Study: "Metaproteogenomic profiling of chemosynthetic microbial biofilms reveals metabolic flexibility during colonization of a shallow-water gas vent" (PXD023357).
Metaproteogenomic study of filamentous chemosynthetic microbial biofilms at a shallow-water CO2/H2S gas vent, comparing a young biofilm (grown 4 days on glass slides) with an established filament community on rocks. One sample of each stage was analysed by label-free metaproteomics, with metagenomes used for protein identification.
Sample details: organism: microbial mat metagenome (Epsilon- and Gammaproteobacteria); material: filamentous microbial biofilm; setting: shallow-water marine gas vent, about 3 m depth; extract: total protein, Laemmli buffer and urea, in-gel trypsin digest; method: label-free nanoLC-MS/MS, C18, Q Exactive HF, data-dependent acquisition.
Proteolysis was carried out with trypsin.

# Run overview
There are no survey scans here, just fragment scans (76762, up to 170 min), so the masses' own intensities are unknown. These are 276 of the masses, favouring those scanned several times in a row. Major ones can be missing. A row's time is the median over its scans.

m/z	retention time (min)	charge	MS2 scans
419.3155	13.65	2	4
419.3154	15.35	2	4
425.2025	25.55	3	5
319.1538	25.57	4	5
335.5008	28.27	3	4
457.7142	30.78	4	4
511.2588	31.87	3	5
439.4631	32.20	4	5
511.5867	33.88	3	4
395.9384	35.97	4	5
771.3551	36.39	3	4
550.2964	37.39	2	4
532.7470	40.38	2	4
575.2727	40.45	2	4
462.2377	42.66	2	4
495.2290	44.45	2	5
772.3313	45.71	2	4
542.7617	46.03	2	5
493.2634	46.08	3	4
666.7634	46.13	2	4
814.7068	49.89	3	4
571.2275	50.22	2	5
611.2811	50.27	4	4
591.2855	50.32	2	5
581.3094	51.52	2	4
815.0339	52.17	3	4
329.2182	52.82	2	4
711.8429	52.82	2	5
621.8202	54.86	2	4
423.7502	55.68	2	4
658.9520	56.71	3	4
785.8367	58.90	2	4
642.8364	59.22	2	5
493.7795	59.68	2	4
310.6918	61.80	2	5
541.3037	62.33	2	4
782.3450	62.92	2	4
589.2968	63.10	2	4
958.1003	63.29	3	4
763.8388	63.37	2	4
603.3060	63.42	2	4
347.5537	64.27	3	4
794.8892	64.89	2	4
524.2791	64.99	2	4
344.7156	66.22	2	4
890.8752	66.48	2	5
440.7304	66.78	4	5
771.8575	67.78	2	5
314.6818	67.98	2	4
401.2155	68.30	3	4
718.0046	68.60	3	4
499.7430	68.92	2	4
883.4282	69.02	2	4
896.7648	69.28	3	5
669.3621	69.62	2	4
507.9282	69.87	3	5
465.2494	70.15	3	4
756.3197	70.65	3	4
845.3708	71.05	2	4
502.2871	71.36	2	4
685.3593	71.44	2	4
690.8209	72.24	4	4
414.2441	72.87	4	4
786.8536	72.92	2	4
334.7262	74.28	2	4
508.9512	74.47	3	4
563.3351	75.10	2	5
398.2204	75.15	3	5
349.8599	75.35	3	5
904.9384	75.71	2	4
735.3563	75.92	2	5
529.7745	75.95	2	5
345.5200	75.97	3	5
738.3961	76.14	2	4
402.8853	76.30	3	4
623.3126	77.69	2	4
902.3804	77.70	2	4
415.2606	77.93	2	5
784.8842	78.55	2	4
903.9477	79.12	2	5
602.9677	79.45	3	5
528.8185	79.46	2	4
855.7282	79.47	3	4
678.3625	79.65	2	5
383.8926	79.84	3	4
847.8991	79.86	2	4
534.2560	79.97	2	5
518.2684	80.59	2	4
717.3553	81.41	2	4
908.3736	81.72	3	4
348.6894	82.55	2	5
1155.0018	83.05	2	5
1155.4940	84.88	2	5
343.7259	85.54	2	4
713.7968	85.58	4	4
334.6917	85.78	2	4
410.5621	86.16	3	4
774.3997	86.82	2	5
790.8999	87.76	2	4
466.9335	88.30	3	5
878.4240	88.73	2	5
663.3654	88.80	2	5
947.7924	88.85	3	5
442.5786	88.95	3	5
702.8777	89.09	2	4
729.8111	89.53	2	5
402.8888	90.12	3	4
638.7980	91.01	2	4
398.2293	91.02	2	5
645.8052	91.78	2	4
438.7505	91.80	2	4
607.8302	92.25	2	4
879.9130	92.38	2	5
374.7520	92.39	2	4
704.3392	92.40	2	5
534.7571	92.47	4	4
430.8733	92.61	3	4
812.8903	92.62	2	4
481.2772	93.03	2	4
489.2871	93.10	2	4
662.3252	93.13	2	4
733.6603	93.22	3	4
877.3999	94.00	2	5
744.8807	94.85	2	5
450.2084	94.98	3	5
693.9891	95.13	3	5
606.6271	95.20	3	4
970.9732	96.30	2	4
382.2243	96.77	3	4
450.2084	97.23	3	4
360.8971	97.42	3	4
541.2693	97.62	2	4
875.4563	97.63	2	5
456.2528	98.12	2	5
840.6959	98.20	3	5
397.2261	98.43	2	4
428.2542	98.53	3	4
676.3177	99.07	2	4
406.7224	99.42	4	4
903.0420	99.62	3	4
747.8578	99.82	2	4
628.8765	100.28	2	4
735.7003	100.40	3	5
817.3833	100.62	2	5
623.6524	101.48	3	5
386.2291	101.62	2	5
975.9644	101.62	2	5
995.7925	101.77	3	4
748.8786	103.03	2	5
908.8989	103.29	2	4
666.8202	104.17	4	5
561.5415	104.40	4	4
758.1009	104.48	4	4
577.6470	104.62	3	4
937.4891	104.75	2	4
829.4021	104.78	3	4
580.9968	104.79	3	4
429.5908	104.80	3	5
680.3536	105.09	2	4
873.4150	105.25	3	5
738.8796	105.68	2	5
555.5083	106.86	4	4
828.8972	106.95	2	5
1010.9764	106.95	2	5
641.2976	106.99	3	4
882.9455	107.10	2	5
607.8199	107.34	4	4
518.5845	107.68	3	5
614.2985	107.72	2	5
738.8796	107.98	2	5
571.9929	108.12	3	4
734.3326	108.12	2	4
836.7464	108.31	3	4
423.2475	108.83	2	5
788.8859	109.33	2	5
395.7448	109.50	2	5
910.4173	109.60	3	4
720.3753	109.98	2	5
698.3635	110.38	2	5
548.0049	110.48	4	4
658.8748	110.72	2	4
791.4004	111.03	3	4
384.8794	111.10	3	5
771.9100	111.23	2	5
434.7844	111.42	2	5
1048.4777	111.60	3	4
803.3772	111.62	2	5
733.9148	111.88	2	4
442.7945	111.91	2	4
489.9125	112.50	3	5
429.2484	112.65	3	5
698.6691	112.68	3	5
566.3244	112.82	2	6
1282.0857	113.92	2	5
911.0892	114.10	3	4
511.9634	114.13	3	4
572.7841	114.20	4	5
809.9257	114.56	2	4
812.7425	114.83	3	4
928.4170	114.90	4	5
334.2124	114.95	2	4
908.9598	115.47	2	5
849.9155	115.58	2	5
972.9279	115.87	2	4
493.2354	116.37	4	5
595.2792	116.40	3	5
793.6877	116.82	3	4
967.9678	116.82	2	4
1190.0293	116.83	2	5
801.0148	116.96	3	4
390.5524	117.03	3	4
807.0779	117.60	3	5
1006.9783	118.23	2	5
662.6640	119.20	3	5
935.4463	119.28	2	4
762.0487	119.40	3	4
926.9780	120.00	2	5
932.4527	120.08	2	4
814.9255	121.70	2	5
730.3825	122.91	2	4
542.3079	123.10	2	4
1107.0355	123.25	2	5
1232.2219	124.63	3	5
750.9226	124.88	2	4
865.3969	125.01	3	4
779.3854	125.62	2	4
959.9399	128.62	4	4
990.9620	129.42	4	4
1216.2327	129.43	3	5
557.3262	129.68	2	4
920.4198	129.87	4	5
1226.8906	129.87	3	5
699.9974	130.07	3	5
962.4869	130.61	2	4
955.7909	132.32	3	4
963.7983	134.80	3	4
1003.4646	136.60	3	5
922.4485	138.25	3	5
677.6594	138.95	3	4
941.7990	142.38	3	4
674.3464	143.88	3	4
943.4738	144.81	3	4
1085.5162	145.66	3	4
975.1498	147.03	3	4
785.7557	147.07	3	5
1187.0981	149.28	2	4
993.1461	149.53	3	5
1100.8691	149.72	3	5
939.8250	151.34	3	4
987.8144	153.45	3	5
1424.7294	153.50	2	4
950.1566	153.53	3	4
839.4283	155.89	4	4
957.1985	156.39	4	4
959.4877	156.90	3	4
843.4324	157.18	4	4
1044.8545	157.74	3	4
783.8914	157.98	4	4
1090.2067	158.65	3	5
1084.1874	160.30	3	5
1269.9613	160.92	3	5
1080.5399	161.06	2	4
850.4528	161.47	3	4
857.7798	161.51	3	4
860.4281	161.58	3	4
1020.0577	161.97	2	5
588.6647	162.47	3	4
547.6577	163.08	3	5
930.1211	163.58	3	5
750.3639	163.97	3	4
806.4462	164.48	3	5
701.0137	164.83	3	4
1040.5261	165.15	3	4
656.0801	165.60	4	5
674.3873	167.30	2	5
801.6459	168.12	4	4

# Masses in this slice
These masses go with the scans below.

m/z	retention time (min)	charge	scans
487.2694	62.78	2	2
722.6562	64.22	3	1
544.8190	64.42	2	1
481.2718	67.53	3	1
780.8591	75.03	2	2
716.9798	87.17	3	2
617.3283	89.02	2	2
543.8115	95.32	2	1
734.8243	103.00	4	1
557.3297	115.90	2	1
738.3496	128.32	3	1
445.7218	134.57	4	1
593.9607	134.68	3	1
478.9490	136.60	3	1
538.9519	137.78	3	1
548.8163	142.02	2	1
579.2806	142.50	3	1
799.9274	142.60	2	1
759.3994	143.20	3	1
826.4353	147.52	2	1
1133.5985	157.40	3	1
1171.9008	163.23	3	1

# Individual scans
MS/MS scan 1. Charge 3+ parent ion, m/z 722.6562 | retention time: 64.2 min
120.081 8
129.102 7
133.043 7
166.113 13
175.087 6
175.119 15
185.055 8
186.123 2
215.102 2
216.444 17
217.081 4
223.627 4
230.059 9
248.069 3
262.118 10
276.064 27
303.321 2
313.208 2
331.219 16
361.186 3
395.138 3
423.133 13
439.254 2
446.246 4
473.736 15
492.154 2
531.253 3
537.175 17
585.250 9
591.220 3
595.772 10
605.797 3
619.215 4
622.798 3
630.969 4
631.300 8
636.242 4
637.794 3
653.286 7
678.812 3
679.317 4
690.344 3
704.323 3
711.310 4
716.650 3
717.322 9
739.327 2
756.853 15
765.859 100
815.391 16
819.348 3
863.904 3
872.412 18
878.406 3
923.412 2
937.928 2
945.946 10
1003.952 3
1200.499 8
Shortlist:
1. C[Carbamidomethyl]DFNVPKDEDGNITDDRR - confident, 99%
Labelled peaks: F immonium = 120.081, a1 = 133.043, y2 2+ = 166.113, y1 = 175.119, int. TD = 217.081, y3 2+ = 223.627, a2 = 248.069, int. FN = 262.118, b2 = 276.064, y2-H2O = 313.208, y2 = 331.219, int. FNV = 361.186, a3 = 395.138, b3 = 423.133, y3 = 446.246, y8 2+ = 473.736, y9 2+ = 531.253, b4 = 537.175, int. PKDED = 585.250, y10 2+ = 595.772, b5-NH3 = 619.215, y16 3+ = 630.969, y16 3+ 13C = 631.300, b5 = 636.242, y11 2+ = 653.286, precursor-H2O 3+ = 716.650, y13-H2O 2+ = 756.853, y13 2+ = 765.859, y14 2+ = 815.391, y15-NH3 2+ = 863.904, y15 2+ = 872.412, y16 2+ = 945.946

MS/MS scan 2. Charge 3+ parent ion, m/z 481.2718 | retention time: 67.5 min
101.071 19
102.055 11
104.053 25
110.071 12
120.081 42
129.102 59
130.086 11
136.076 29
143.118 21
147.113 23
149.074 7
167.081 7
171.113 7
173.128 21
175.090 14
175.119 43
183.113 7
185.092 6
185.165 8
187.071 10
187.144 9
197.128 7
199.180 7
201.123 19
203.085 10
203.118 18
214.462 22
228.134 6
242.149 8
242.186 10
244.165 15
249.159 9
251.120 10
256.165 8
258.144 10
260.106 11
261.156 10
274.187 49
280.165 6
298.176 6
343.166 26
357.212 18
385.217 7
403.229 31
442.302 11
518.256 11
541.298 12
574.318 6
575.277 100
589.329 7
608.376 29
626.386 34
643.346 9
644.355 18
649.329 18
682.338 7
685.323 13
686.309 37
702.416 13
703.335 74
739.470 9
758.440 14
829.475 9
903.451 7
Shortlist:
1. IKVTPSIQGDEVR - confident, 99%
Labelled peaks: Q immonium = 101.071, E immonium = 102.055, int. PS-H2O = 167.081, int. VT-CO = 173.128, y1 = 175.119, int. VT-H2O = 183.113, int. PS = 185.092, int. VT = 201.123, int. IQ = 242.149, b2 = 242.186, y4-NH3 2+ = 251.120, y2 = 274.187, int. VTP-H2O = 280.165, int. VTP = 298.176, y6-H2O 2+ = 343.166, y3-H2O = 385.217, y3 = 403.229, b4 = 442.302, y4 = 518.256, y5 = 575.277, b6-H2O = 608.376, b6 = 626.386, y6-H2O = 685.323, y6-NH3 = 686.309, y6 = 703.335, b7 = 739.470, y8 = 903.451

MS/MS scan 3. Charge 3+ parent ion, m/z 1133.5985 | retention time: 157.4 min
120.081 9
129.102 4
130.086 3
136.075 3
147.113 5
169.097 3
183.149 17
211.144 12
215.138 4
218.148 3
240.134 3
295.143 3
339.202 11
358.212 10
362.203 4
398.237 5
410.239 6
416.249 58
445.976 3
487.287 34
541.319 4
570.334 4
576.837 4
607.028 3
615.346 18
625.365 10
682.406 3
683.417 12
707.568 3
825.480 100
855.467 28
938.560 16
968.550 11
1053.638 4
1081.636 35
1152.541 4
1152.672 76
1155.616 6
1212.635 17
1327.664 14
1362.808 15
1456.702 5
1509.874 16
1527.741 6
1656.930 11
Shortlist:
1. RTGGVVIGDIIAPIFFNTAEDGGC[Carbamidomethyl]IPIQAPTAK - confident, 99%
Labelled peaks: F immonium = 120.081, y1-H2O = 129.102, y1-NH3 = 130.086, y1 = 147.113, int. AP = 169.097, int. PI-CO = 183.149, int. PI = 211.144, y2 = 218.148, int. FF = 295.143, int. PIQ = 339.202, int. PIF = 358.212, y4-H2O = 398.237, int. PIQA = 410.239, y4 = 416.249, y5 = 487.287, b11 2+ = 541.319, b6 = 570.334, b12 2+ = 576.837, y6 = 615.346, b13 2+ = 625.365, b7 = 683.417, y8 = 825.480, b9 = 855.467, y9 = 938.560, b10 = 968.550, a11 = 1053.638, b11 = 1081.636, b12 = 1152.672, y11 = 1155.616, y12 = 1212.635, y13 = 1327.664, b14 = 1362.808, y14 = 1456.702, b15 = 1509.874, y15 = 1527.741, b16 = 1656.930

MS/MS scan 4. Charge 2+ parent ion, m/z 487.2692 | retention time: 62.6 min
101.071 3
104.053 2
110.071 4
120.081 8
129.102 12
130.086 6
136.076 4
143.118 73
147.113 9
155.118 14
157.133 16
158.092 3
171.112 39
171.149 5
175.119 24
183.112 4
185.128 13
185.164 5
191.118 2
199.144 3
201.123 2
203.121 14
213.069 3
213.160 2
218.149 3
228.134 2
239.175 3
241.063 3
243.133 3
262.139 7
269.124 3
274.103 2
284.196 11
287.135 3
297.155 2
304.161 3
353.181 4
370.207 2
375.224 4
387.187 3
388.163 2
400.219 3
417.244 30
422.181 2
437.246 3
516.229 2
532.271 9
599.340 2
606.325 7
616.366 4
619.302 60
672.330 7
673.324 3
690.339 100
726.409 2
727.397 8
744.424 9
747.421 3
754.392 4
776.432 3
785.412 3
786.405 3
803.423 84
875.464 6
Shortlist:
1. AVIASDLER - tentative, 50%
2. AVIASDIER - tentative, 50%
Labelled peaks for the first candidate: a2 = 143.118, int. IA-CO = 157.133, y1-NH3 = 158.092, b2 = 171.112, y1 = 175.119, int. IA = 185.128, int. VI-CO = 185.164, int. VI = 213.160, int. LE = 243.133, int. ASD = 274.103, b3 = 284.196, y2-NH3 = 287.135, y2 = 304.161, int. IASD = 387.187, y3-NH3 = 400.219, y3 = 417.244, y4 = 532.271, y5 = 619.302, y6-H2O = 672.330, y6 = 690.339, y7-H2O = 785.412, y7 = 803.423

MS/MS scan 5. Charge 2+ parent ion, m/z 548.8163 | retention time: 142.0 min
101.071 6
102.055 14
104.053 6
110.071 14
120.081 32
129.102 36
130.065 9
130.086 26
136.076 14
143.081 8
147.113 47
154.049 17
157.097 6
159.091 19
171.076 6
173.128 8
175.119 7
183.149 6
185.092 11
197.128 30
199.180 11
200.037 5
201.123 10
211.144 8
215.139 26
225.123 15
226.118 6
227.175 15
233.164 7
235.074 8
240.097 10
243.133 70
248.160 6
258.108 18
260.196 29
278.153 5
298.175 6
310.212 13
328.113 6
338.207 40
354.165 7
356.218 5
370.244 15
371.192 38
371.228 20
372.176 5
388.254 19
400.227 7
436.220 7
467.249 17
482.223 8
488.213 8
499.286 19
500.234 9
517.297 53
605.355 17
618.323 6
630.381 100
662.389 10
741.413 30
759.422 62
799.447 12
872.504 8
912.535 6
Shortlist:
1. [Gln->pyro-Glu]-QLLELEQIK - confident, 99%
Labelled peaks: Q immonium = 101.071, E immonium = 102.055, y1-H2O = 129.102, y1-NH3 = 130.086, y1 = 147.113, a2 = 197.128, int. LL-CO = 199.180, int. LE-CO = 215.139, b2 = 225.123, int. LL = 227.175, int. EQ-H2O = 240.097, int. LE = 243.133, int. EQ = 258.108, y2 = 260.196, a3 = 310.212, b3 = 338.207, int. ELE-H2O = 354.165, int. LLE = 356.218, y3-H2O = 370.244, int. LEQ = 371.192, y3-NH3 = 371.228, int. ELE = 372.176, y3 = 388.254, b4 = 467.249, y4-H2O = 499.286, int. ELEQ = 500.234, y4 = 517.297, y5 = 630.381, y6-H2O = 741.413, y6 = 759.422, y7 = 872.504

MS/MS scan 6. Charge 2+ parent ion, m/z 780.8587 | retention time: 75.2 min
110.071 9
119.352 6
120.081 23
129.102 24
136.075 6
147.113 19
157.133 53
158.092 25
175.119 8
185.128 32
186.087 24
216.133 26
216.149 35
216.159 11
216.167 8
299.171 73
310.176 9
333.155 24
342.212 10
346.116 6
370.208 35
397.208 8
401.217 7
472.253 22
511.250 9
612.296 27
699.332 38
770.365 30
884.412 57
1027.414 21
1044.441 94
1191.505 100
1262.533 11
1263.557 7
Shortlist:
1. ALNAFC[Carbamidomethyl]NASTNSYK - confident, 99%
Labelled peaks: F immonium = 120.081, y1-H2O = 129.102, Y immonium = 136.075, y1 = 147.113, a2 = 157.133, int. NA-CO = 158.092, b2 = 185.128, int. NA = 186.087, b3 = 299.171, y2 = 310.176, int. NAF = 333.155, a4 = 342.212, int. C[Carbamidomethyl]NA = 346.116, b4 = 370.208, y3 = 397.208, y4 = 511.250, y5 = 612.296, y6 = 699.332, y7 = 770.365, y8 = 884.412, y9-NH3 = 1027.414, y9 = 1044.441, y10 = 1191.505, y11 = 1262.533

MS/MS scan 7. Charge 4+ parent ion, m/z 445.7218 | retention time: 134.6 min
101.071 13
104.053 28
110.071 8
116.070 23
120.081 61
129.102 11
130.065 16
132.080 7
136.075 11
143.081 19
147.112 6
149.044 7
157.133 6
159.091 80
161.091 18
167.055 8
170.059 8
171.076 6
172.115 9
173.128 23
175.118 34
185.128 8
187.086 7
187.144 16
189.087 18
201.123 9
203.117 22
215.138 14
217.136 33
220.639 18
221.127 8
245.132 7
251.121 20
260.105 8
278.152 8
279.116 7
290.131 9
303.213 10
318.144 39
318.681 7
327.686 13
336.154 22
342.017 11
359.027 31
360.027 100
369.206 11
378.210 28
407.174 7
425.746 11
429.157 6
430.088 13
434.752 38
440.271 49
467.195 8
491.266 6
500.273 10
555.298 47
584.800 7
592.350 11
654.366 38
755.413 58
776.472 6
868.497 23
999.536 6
Shortlist:
1. STFMQWMLTVDHKR - confident, 99%
Labelled peaks: Q immonium = 101.071, M immonium = 104.053, H immonium = 110.071, F immonium = 120.081, W immonium = 159.091, a2 = 161.091, b2-H2O = 171.076, int. TV-CO = 173.128, y1 = 175.118, int. LT-CO = 187.144, b2 = 189.087, int. TV = 201.123, int. LT = 215.138, int. ML-CO = 217.136, y3 2+ = 220.639, int. ML = 245.132, int. FM-CO = 251.121, int. MQ = 260.105, y4 2+ = 278.152, int. FM = 279.116, y2 = 303.213, b3-H2O = 318.144, y5-H2O 2+ = 318.681, y5 2+ = 327.686, b3 = 336.154, y6-H2O 2+ = 369.206, y6 2+ = 378.210, int. FMQ = 407.174, y7-H2O 2+ = 425.746, y7 2+ = 434.752, y3 = 440.271, b4 = 467.195, y8-H2O 2+ = 491.266, y8 2+ = 500.273, y4 = 555.298, y9-NH3 2+ = 584.800, y5 = 654.366, y6 = 755.413, y7 = 868.497, y8 = 999.536

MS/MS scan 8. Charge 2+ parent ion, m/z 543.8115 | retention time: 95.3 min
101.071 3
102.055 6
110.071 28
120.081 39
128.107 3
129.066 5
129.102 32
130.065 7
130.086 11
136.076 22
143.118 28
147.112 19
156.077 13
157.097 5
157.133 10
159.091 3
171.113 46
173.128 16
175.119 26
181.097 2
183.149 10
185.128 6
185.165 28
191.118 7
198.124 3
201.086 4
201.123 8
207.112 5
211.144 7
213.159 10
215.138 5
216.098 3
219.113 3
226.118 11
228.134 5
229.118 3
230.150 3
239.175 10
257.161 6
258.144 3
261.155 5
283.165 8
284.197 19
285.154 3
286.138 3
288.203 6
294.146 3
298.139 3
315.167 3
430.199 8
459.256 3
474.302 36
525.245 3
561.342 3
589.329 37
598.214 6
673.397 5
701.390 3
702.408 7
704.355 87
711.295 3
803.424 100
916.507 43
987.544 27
Shortlist:
1. VAIVDDSLVR - confident, 99%
Labelled peaks: a2 = 143.118, int. AI-CO = 157.133, b2 = 171.113, int. SL-CO = 173.128, y1 = 175.119, int. AI = 185.128, int. IV-CO = 185.165, int. SL = 201.123, int. IV = 213.159, y2-NH3 = 257.161, b3 = 284.197, y4 = 474.302, y5 = 589.329, y6 = 704.355, y7 = 803.424, y8 = 916.507, y9 = 987.544

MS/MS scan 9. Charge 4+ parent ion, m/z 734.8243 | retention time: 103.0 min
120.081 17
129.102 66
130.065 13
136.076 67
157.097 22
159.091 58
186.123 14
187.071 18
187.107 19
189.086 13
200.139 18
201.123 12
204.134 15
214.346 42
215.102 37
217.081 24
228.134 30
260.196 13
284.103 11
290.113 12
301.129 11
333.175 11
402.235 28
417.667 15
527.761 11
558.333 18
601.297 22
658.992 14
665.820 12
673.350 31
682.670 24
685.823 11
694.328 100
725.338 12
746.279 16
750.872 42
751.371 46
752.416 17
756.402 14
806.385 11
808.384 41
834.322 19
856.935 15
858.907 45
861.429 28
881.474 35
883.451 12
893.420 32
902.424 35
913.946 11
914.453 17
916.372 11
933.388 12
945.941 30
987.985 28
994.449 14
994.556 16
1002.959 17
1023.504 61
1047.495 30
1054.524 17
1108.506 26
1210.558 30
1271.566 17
Shortlist: unassigned

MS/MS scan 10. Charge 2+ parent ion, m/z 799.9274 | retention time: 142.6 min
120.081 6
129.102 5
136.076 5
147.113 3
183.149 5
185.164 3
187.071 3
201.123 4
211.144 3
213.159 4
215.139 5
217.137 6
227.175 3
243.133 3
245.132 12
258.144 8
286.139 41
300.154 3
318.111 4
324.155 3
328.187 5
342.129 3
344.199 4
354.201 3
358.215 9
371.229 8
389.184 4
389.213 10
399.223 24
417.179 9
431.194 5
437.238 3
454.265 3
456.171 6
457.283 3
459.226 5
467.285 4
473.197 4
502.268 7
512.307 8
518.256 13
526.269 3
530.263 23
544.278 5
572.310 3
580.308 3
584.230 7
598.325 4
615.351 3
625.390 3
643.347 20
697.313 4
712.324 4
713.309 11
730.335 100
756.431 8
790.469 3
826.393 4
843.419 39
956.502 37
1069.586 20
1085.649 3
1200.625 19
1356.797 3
Shortlist:
1. ADVIMILLPDENQK - confident, 99%
Labelled peaks: y1-H2O = 129.102, y1 = 147.113, int. LP-CO = 183.149, int. VI-CO = 185.164, b2 = 187.071, int. LP = 211.144, int. VI = 213.159, int. IM-CO = 217.137, int. IL = 227.175, int. IM = 245.132, a3 = 258.144, b3 = 286.139, int. DVI = 328.187, int. PDE = 342.129, int. VIM = 344.199, int. IMI = 358.215, a4 = 371.229, y3 = 389.213, b4 = 399.223, int. PDEN = 456.171, int. VIMI = 457.283, int. DVIM = 459.226, a5 = 502.268, y4 = 518.256, b5 = 530.263, int. PDENQ = 584.230, a6 = 615.351, b6 = 643.347, y6-H2O = 712.324, y6-NH3 = 713.309, y6 = 730.335, b7 = 756.431, y7-NH3 = 826.393, y7 = 843.419, y8 = 956.502, y9 = 1069.586, y10 = 1200.625

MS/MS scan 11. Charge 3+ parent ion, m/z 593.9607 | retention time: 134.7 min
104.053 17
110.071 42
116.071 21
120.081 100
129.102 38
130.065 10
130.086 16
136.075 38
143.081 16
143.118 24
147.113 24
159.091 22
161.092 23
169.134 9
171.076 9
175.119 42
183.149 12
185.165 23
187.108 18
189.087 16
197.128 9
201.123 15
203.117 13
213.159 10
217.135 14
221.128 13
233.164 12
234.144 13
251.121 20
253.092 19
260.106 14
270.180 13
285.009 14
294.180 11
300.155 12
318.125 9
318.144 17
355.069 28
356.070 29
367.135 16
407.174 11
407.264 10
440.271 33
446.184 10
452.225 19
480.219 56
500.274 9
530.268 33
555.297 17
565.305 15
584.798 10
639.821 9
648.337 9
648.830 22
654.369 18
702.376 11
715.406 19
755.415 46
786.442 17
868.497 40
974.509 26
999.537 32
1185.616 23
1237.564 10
The same neutral mass as scan 7, at another charge and at about the same time. Shared peaks include scan 7's y1, y3, y4, y5, y6, y7, y8 and y8 2+.
Shortlist:
1. STFMQWMLTVDHKR - confident, 99%
Labelled peaks: M immonium = 104.053, H immonium = 110.071, F immonium = 120.081, W immonium = 159.091, a2 = 161.092, b2-H2O = 171.076, y1 = 175.119, b2 = 189.087, int. TV = 201.123, int. DH = 253.092, int. MQ = 260.106, int. WM = 318.125, b3-H2O = 318.144, int. FMQ = 407.174, y3 = 440.271, int. MQW = 446.184, y8 2+ = 500.274, y4 = 555.297, y9-NH3 2+ = 584.798, y10-H2O 2+ = 648.337, y10-NH3 2+ = 648.830, y5 = 654.369, y6 = 755.415, y7 = 868.497, y8 = 999.537, y9 = 1185.616
Looks chimeric with: VLGMAGILDAAR (2+), giving b2 = 213.159, b3 = 270.180, y7 = 715.406, y8 = 786.442, y10 = 974.509

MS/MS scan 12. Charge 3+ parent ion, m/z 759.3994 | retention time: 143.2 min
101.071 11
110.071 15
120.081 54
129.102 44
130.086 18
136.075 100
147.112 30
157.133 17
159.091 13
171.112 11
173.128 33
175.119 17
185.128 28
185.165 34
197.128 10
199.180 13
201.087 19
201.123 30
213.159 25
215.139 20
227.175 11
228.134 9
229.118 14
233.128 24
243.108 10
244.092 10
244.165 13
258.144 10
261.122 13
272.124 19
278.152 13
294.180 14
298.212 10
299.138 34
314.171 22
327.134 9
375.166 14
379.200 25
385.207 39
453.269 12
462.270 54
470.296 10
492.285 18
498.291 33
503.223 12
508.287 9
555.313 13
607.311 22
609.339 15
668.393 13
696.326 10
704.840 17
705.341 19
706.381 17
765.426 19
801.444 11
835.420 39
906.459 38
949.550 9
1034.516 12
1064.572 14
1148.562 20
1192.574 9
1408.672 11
Shortlist:
1. VAE[Methyl]ALLGLSPYNQAEVDITMK - fairly confident, 85%
Labelled peaks: Q immonium = 101.071, y1-H2O = 129.102, y1-NH3 = 130.086, Y immonium = 136.075, y1 = 147.112, b2 = 171.112, int. GLS = 258.144, y2 = 278.152, int. ALL = 298.212, b3 = 314.171, int. PYN = 375.166, y3 = 379.200, b4 = 385.207, a5 = 470.296, y4 = 492.285, b5 = 498.291, int. PYNQ = 503.223, y5 = 607.311, b7 = 668.393, y12-NH3 2+ = 696.326, y12 2+ = 704.840, y12 2+ 13C = 705.341, y6 = 706.381, y7 = 835.420, y8 = 906.459, y9 = 1034.516, y10 = 1148.562, y12 = 1408.672

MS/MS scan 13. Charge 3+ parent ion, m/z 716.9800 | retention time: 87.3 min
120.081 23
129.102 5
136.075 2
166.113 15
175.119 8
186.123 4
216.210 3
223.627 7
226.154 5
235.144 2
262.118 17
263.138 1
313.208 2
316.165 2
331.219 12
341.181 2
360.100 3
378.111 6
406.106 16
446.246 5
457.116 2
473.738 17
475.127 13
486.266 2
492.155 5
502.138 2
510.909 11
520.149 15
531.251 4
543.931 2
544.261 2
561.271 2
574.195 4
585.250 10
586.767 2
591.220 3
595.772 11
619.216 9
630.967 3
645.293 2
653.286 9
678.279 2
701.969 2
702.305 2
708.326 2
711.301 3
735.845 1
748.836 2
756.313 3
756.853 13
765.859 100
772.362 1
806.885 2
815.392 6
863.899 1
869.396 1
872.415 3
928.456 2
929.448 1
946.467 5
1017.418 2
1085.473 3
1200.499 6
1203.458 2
Against scan 1, this peptide measures about 17.03 Da lighter. Recurring here: that scan's y8 2+, y9 2+, y10 2+, y11 2+, y13 2+, y14 2+, y15 2+ and y16 3+. Shifted by that mass: that scan's b3 to 406.106, b4 to 520.149, b5 to 619.216.
Shortlist:
1. C[Pyro-carbamidomethyl]DFNVPKDEDGNITDDRR - leaning, 70%
Labelled peaks: F immonium = 120.081, y2 2+ = 166.113, y1 = 175.119, y3 2+ = 223.627, int. PK = 226.154, int. FN = 262.118, y2-H2O = 313.208, y2 = 331.219, int. PKD = 341.181, int. DED = 360.100, a3 = 378.111, b3 = 406.106, y3 = 446.246, y8 2+ = 473.738, a4 = 492.155, b4-H2O = 502.138, b4 = 520.149, y9 2+ = 531.251, y4 = 561.271, int. PKDED = 585.250, y10-H2O 2+ = 586.767, a5 = 591.220, y10 2+ = 595.772, b5 = 619.216, y16 3+ = 630.967, y5-NH3 = 645.293, y11 2+ = 653.286, y12-H2O 2+ = 708.326, precursor-NH3 3+ = 711.301, y13-H2O 2+ = 756.853, y13 2+ = 765.859, y14-NH3 2+ = 806.885, y14 2+ = 815.392, y15-NH3 2+ = 863.899, y15 2+ = 872.415, y8-H2O = 928.456, y8-NH3 = 929.448, y8 = 946.467, b10 = 1203.458

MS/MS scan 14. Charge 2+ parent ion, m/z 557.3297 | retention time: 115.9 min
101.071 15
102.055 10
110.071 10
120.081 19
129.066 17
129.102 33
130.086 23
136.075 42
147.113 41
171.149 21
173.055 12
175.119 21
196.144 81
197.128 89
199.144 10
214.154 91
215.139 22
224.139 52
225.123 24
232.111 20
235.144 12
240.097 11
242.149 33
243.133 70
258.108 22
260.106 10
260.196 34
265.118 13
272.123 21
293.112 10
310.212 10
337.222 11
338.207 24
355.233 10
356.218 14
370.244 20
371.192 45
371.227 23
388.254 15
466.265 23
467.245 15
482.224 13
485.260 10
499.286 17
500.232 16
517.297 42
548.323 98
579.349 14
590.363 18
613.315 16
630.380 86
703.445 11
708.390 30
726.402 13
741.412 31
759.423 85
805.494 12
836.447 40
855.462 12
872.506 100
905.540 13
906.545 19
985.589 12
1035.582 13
Compared with scan 5, this peptide measures about 17.03 Da heavier. Shared peaks include that scan's y1, y2, y3, y4, y5, y6 and y7. Moved by the same mass: that scan's b2 to 242.149, b3 to 355.233.
Shortlist:
1. QLLELEQIK - confident, 99%
Labelled peaks: a1 = 101.071, E immonium = 102.055, y1-H2O = 129.102, y1-NH3 = 130.086, y1 = 147.113, a2 = 214.154, int. LE-CO = 215.139, b2-H2O = 224.139, b2-NH3 = 225.123, int. EQ-H2O = 240.097, b2 = 242.149, int. LE = 243.133, int. EQ = 258.108, y2 = 260.196, b3-H2O = 337.222, b3-NH3 = 338.207, b3 = 355.233, int. LLE = 356.218, y3-H2O = 370.244, int. LEQ = 371.192, y3-NH3 = 371.227, y3 = 388.254, b4-H2O = 466.265, b4-NH3 = 467.245, int. LELE = 485.260, y4-H2O = 499.286, int. ELEQ = 500.232, y4 = 517.297, precursor-H2O 2+ = 548.323, b5-H2O = 579.349, y5 = 630.380, b6-H2O = 708.390, b6 = 726.402, y6-H2O = 741.412, y6 = 759.423, b7-H2O = 836.447, y7 = 872.506, y8 = 985.589

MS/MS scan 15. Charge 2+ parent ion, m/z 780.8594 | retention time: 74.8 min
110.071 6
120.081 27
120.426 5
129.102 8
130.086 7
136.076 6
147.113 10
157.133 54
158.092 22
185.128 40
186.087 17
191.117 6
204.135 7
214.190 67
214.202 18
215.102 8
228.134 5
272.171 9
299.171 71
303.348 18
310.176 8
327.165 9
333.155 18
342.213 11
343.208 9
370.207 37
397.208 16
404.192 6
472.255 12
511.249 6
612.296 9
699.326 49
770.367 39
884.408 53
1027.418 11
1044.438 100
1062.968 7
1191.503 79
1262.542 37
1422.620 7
Same precursor as scan 6 and at about the same time. Recurring here: scan 6's y4, y5, y6, y7, y8, y9, y10 and y11.
Shortlist:
1. ALNAFC[Carbamidomethyl]NASTNSYK - confident, 99%
Labelled peaks: F immonium = 120.081, y1-H2O = 129.102, y1-NH3 = 130.086, Y immonium = 136.076, y1 = 147.113, a2 = 157.133, int. NA-CO = 158.092, b2 = 185.128, int. NA = 186.087, int. LN = 228.134, b3 = 299.171, y2 = 310.176, int. NAF = 333.155, a4 = 342.213, b4 = 370.207, y3 = 397.208, y4 = 511.249, y5 = 612.296, y6 = 699.326, y7 = 770.367, y8 = 884.408, y9-NH3 = 1027.418, y9 = 1044.438, y10 = 1191.503, y11 = 1262.542

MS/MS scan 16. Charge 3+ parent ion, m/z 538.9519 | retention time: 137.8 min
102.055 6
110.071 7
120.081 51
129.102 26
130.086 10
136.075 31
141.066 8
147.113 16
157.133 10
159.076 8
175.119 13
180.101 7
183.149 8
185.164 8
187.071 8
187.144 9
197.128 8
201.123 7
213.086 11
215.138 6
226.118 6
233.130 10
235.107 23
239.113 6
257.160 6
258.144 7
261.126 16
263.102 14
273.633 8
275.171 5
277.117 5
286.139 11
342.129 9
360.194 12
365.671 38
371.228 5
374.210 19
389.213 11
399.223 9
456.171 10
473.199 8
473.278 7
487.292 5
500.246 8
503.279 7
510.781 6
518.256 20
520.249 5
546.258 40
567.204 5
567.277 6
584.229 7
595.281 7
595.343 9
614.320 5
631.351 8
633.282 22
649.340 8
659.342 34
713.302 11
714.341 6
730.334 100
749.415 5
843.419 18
Compared with scan 10, this peptide measures about 15.99 Da heavier. Shared peaks include scan 10's b2, b3, b4, y1, y3, y4, y6 and y7. Moved by the same mass: scan 10's b5 to 546.258, b6 to 659.342.
Shortlist:
1. ADVIM[Oxidation]ILLPDENQK - confident, 99%
Labelled peaks: E immonium = 102.055, y1-H2O = 129.102, y1-NH3 = 130.086, y1 = 147.113, a2 = 159.076, b2 = 187.071, int. PD = 213.086, int. IM[Oxidation]-CO = 233.130, y2-H2O = 257.160, a3 = 258.144, int. IM[Oxidation] = 261.126, y2 = 275.171, b3 = 286.139, int. PDE = 342.129, int. VIM[Oxidation] = 360.194, y6 2+ = 365.671, a4 = 371.228, int. IM[Oxidation]I = 374.210, y3 = 389.213, b4 = 399.223, int. PDEN = 456.171, int. VIM[Oxidation]I = 473.278, int. IM[Oxidation]IL = 487.292, y4-H2O = 500.246, y4 = 518.256, b5 = 546.258, int. PDENQ = 584.229, b6-CH4SO = 595.343, a6 = 631.351, y5 = 633.282, b6 = 659.342, y6-NH3 = 713.302, y6 = 730.334, y7 = 843.419

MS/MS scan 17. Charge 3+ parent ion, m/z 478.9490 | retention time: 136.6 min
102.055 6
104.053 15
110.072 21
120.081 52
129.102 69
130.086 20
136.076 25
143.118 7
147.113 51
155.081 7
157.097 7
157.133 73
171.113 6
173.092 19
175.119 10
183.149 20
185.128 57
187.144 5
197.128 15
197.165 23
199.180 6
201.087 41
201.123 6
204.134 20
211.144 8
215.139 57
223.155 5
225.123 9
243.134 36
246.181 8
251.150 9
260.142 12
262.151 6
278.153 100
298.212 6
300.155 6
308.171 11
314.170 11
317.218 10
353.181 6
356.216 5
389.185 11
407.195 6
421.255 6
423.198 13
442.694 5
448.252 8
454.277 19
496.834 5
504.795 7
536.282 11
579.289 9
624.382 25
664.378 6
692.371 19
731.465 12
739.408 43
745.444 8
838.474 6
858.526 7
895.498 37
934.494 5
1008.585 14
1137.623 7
Shortlist:
1. LAIELGVDGLHIGK - confident, 99%
Labelled peaks: E immonium = 102.055, H immonium = 110.072, y1-H2O = 129.102, y1-NH3 = 130.086, y1 = 147.113, a2 = 157.133, b2 = 185.128, y2 = 204.134, b3 = 298.212, int. ELG = 300.155, int. GLH = 308.171, int. AIE = 314.170, y3 = 317.218, int. IEL = 356.216, int. GLHI = 421.255, int. DGLH = 423.198, y9 2+ = 448.252, y4 = 454.277, y10 2+ = 504.795, y6 = 624.382, y7 = 739.408, y8 = 838.474, y9 = 895.498, y10 = 1008.585, y11 = 1137.623

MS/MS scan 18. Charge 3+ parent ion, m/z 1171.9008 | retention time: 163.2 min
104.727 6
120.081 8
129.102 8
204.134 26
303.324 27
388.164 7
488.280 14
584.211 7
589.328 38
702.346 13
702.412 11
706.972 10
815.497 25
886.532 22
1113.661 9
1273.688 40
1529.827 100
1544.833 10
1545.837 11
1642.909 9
Shortlist:
1. AMSAWTMGVNQSTMGTDTVSAIC[Carbamidomethyl]NLALITGNLGK - fairly confident, 90%
Labelled peaks: y1-H2O = 129.102, y2 = 204.134, int. IC[Carbamidomethyl]N = 388.164, y5 = 488.280, y6 = 589.328, y7 = 702.412, y8 = 815.497, y9 = 886.532, y11 = 1113.661, y12 = 1273.688, y15 = 1544.833, y15 13C = 1545.837

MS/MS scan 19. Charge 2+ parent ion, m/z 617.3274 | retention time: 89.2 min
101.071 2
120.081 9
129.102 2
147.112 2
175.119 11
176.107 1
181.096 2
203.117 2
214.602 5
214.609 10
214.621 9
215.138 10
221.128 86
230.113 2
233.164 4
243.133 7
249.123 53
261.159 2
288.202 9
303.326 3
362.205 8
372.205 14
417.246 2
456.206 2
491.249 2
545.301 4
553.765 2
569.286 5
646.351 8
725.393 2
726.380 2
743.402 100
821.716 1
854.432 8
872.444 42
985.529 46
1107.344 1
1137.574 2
Shortlist:
1. TFIEPTQEIR - confident, 99%
Labelled peaks: Q immonium = 101.071, F immonium = 120.081, y1 = 175.119, int. IE-CO = 215.138, a2 = 221.128, int. TQ = 230.113, int. FI-CO = 233.164, int. IE = 243.133, b2 = 249.123, int. FI = 261.159, y2 = 288.202, b3 = 362.205, y6 2+ = 372.205, y3 = 417.246, int. EPTQ = 456.206, b4 = 491.249, y4 = 545.301, y5 = 646.351, y6-H2O = 725.393, y6-NH3 = 726.380, y6 = 743.402, y7-H2O = 854.432, y7 = 872.444, y8 = 985.529

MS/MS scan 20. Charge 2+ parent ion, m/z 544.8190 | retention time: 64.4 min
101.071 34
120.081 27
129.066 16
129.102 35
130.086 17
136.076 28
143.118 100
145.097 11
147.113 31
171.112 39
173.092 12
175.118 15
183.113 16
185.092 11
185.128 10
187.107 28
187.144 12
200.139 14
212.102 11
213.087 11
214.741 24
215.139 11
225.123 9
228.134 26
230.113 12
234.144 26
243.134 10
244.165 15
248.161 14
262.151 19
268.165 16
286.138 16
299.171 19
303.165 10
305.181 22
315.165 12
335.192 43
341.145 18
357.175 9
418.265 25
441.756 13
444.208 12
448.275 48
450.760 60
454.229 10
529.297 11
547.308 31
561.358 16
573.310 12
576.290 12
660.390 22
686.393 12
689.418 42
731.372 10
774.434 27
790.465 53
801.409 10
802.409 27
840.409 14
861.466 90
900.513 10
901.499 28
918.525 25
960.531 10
Shortlist: not identified

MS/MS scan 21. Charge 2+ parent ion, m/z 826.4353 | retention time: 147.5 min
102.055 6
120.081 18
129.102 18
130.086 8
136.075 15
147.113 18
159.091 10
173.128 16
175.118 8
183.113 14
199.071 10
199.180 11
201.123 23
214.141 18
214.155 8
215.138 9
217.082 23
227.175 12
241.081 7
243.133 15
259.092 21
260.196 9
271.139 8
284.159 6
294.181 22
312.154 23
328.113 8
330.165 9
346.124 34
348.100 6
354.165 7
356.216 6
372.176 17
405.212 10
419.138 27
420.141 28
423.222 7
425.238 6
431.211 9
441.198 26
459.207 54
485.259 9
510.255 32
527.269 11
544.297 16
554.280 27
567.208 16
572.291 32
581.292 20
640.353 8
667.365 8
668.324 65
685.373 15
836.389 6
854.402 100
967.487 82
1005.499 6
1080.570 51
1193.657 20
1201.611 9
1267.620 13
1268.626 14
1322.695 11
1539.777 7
Shortlist:
1. LSEELILWSASEFK - confident, 99%
Labelled peaks: E immonium = 102.055, F immonium = 120.081, y1-H2O = 129.102, y1-NH3 = 130.086, y1 = 147.113, W immonium = 159.091, a2 = 173.128, b2-H2O = 183.113, int. SE-H2O = 199.071, int. LI-CO = 199.180, b2 = 201.123, int. EL-CO = 215.138, int. SE = 217.082, int. LI = 227.175, int. EE-H2O = 241.081, int. EL = 243.133, int. EE = 259.092, y2 = 294.181, b3-H2O = 312.154, int. SEE-H2O = 328.113, b3 = 330.165, int. SEE = 346.124, int. EEL-H2O = 354.165, int. ELI = 356.216, int. EEL = 372.176, y3-H2O = 405.212, y3 = 423.222, a4 = 431.211, b4-H2O = 441.198, b4 = 459.207, int. EELI = 485.259, y4 = 510.255, a5 = 544.297, b5-H2O = 554.280, b5 = 572.291, y5 = 581.292, b6-H2O = 667.365, y6 = 668.324, b6 = 685.373, y7-H2O = 836.389, y7 = 854.402, y8 = 967.487, y9 = 1080.570, y10 = 1193.657, y11 = 1322.695

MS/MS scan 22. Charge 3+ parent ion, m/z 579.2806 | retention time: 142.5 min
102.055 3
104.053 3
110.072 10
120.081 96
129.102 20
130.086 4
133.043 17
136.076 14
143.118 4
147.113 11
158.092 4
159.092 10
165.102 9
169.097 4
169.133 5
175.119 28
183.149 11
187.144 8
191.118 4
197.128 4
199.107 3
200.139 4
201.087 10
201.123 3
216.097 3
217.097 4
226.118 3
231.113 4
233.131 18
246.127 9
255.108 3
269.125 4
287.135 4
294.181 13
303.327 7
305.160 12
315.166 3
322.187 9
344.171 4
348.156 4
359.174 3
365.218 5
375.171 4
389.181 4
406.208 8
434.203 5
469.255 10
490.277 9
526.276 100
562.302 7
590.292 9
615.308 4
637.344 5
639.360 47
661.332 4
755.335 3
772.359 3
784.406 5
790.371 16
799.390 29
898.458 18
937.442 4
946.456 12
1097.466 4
Shortlist:
1. DKAQFAEFC[Carbamidomethyl]IGFFR - confident, 98%
Labelled peaks: E immonium = 102.055, F immonium = 120.081, C(cam) immonium = 133.043, y1-NH3 = 158.092, y1 = 175.119, int. KA = 200.139, int. AE = 201.087, b2-H2O = 226.118, b5-NH3 2+ = 287.135, y2-NH3 = 305.160, b3 = 315.166, y2 = 322.187, int. FAE = 348.156, y3 = 469.255, y4 = 526.276, b5 = 590.292, y5 = 639.360, b6 = 661.332, b7-H2O = 772.359, b7 = 790.371, y6 = 799.390, b8 = 937.442, y7 = 946.456, b9 = 1097.466

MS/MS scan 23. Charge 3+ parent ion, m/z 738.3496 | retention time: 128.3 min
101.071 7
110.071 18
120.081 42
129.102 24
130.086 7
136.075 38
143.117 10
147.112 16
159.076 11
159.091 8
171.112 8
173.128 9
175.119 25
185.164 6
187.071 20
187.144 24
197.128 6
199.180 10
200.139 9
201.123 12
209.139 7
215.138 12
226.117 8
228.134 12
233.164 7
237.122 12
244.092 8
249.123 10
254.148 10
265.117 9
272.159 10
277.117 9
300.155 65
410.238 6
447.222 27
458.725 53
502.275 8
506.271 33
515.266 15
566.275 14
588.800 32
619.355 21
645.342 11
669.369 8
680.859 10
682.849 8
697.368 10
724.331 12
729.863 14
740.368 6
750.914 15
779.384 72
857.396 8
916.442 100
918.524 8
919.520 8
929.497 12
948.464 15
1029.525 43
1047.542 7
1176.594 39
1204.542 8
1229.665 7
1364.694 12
Shortlist:
1. M[Oxidation]MSQAASN[Deamidated]AKFLHC[Carbamidomethyl]LPAYR - leaning, 65%
2. M[Oxidation]MSQ[Deamidated]AASNAKFLHC[Carbamidomethyl]LPAYR - doubtful, 15%
Labelled peaks for the first candidate: Q immonium = 101.071, H immonium = 110.071, F immonium = 120.081, Y immonium = 136.075, int. AS = 159.076, y1 = 175.119, int. N[Deamidated]A = 187.071, int. AK = 200.139, y7 2+ = 458.725, y4 = 506.271, y8 2+ = 515.266, y9 2+ = 588.800, y5 = 619.355, y6 = 779.384, y7 = 916.442, y8 = 1029.525, y9 = 1176.594

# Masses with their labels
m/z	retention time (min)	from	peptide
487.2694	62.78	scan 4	AVIASDLER (I or L uncertain)
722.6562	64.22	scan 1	C[Carbamidomethyl]DFNVPKDEDGNITDDRR
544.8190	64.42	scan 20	unknown
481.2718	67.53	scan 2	IKVTPSIQGDEVR
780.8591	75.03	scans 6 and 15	ALNAFC[Carbamidomethyl]NASTNSYK
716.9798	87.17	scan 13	C[Pyro-carbamidomethyl]DFNVPKDEDGNITDDRR (uncertain)
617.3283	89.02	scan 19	TFIEPTQEIR
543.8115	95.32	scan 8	VAIVDDSLVR
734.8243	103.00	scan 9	unknown
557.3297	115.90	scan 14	QLLELEQIK
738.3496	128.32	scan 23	M[Oxidation]MSQAASN[Deamidated]AKFLHC[Carbamidomethyl]LPAYR (uncertain)
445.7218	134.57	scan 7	STFMQWMLTVDHKR
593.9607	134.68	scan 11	STFMQWMLTVDHKR
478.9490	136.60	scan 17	LAIELGVDGLHIGK
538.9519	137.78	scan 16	ADVIM[Oxidation]ILLPDENQK
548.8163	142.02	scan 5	[Gln->pyro-Glu]-QLLELEQIK
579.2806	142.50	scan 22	DKAQFAEFC[Carbamidomethyl]IGFFR
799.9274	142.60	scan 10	ADVIMILLPDENQK
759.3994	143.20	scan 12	VAE[Methyl]ALLGLSPYNQAEVDITMK
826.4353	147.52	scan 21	LSEELILWSASEFK
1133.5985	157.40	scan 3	RTGGVVIGDIIAPIFFNTAEDGGC[Carbamidomethyl]IPIQAPTAK
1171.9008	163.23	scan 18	AMSAWTMGVNQSTMGTDTVSAIC[Carbamidomethyl]NLALITGNLGK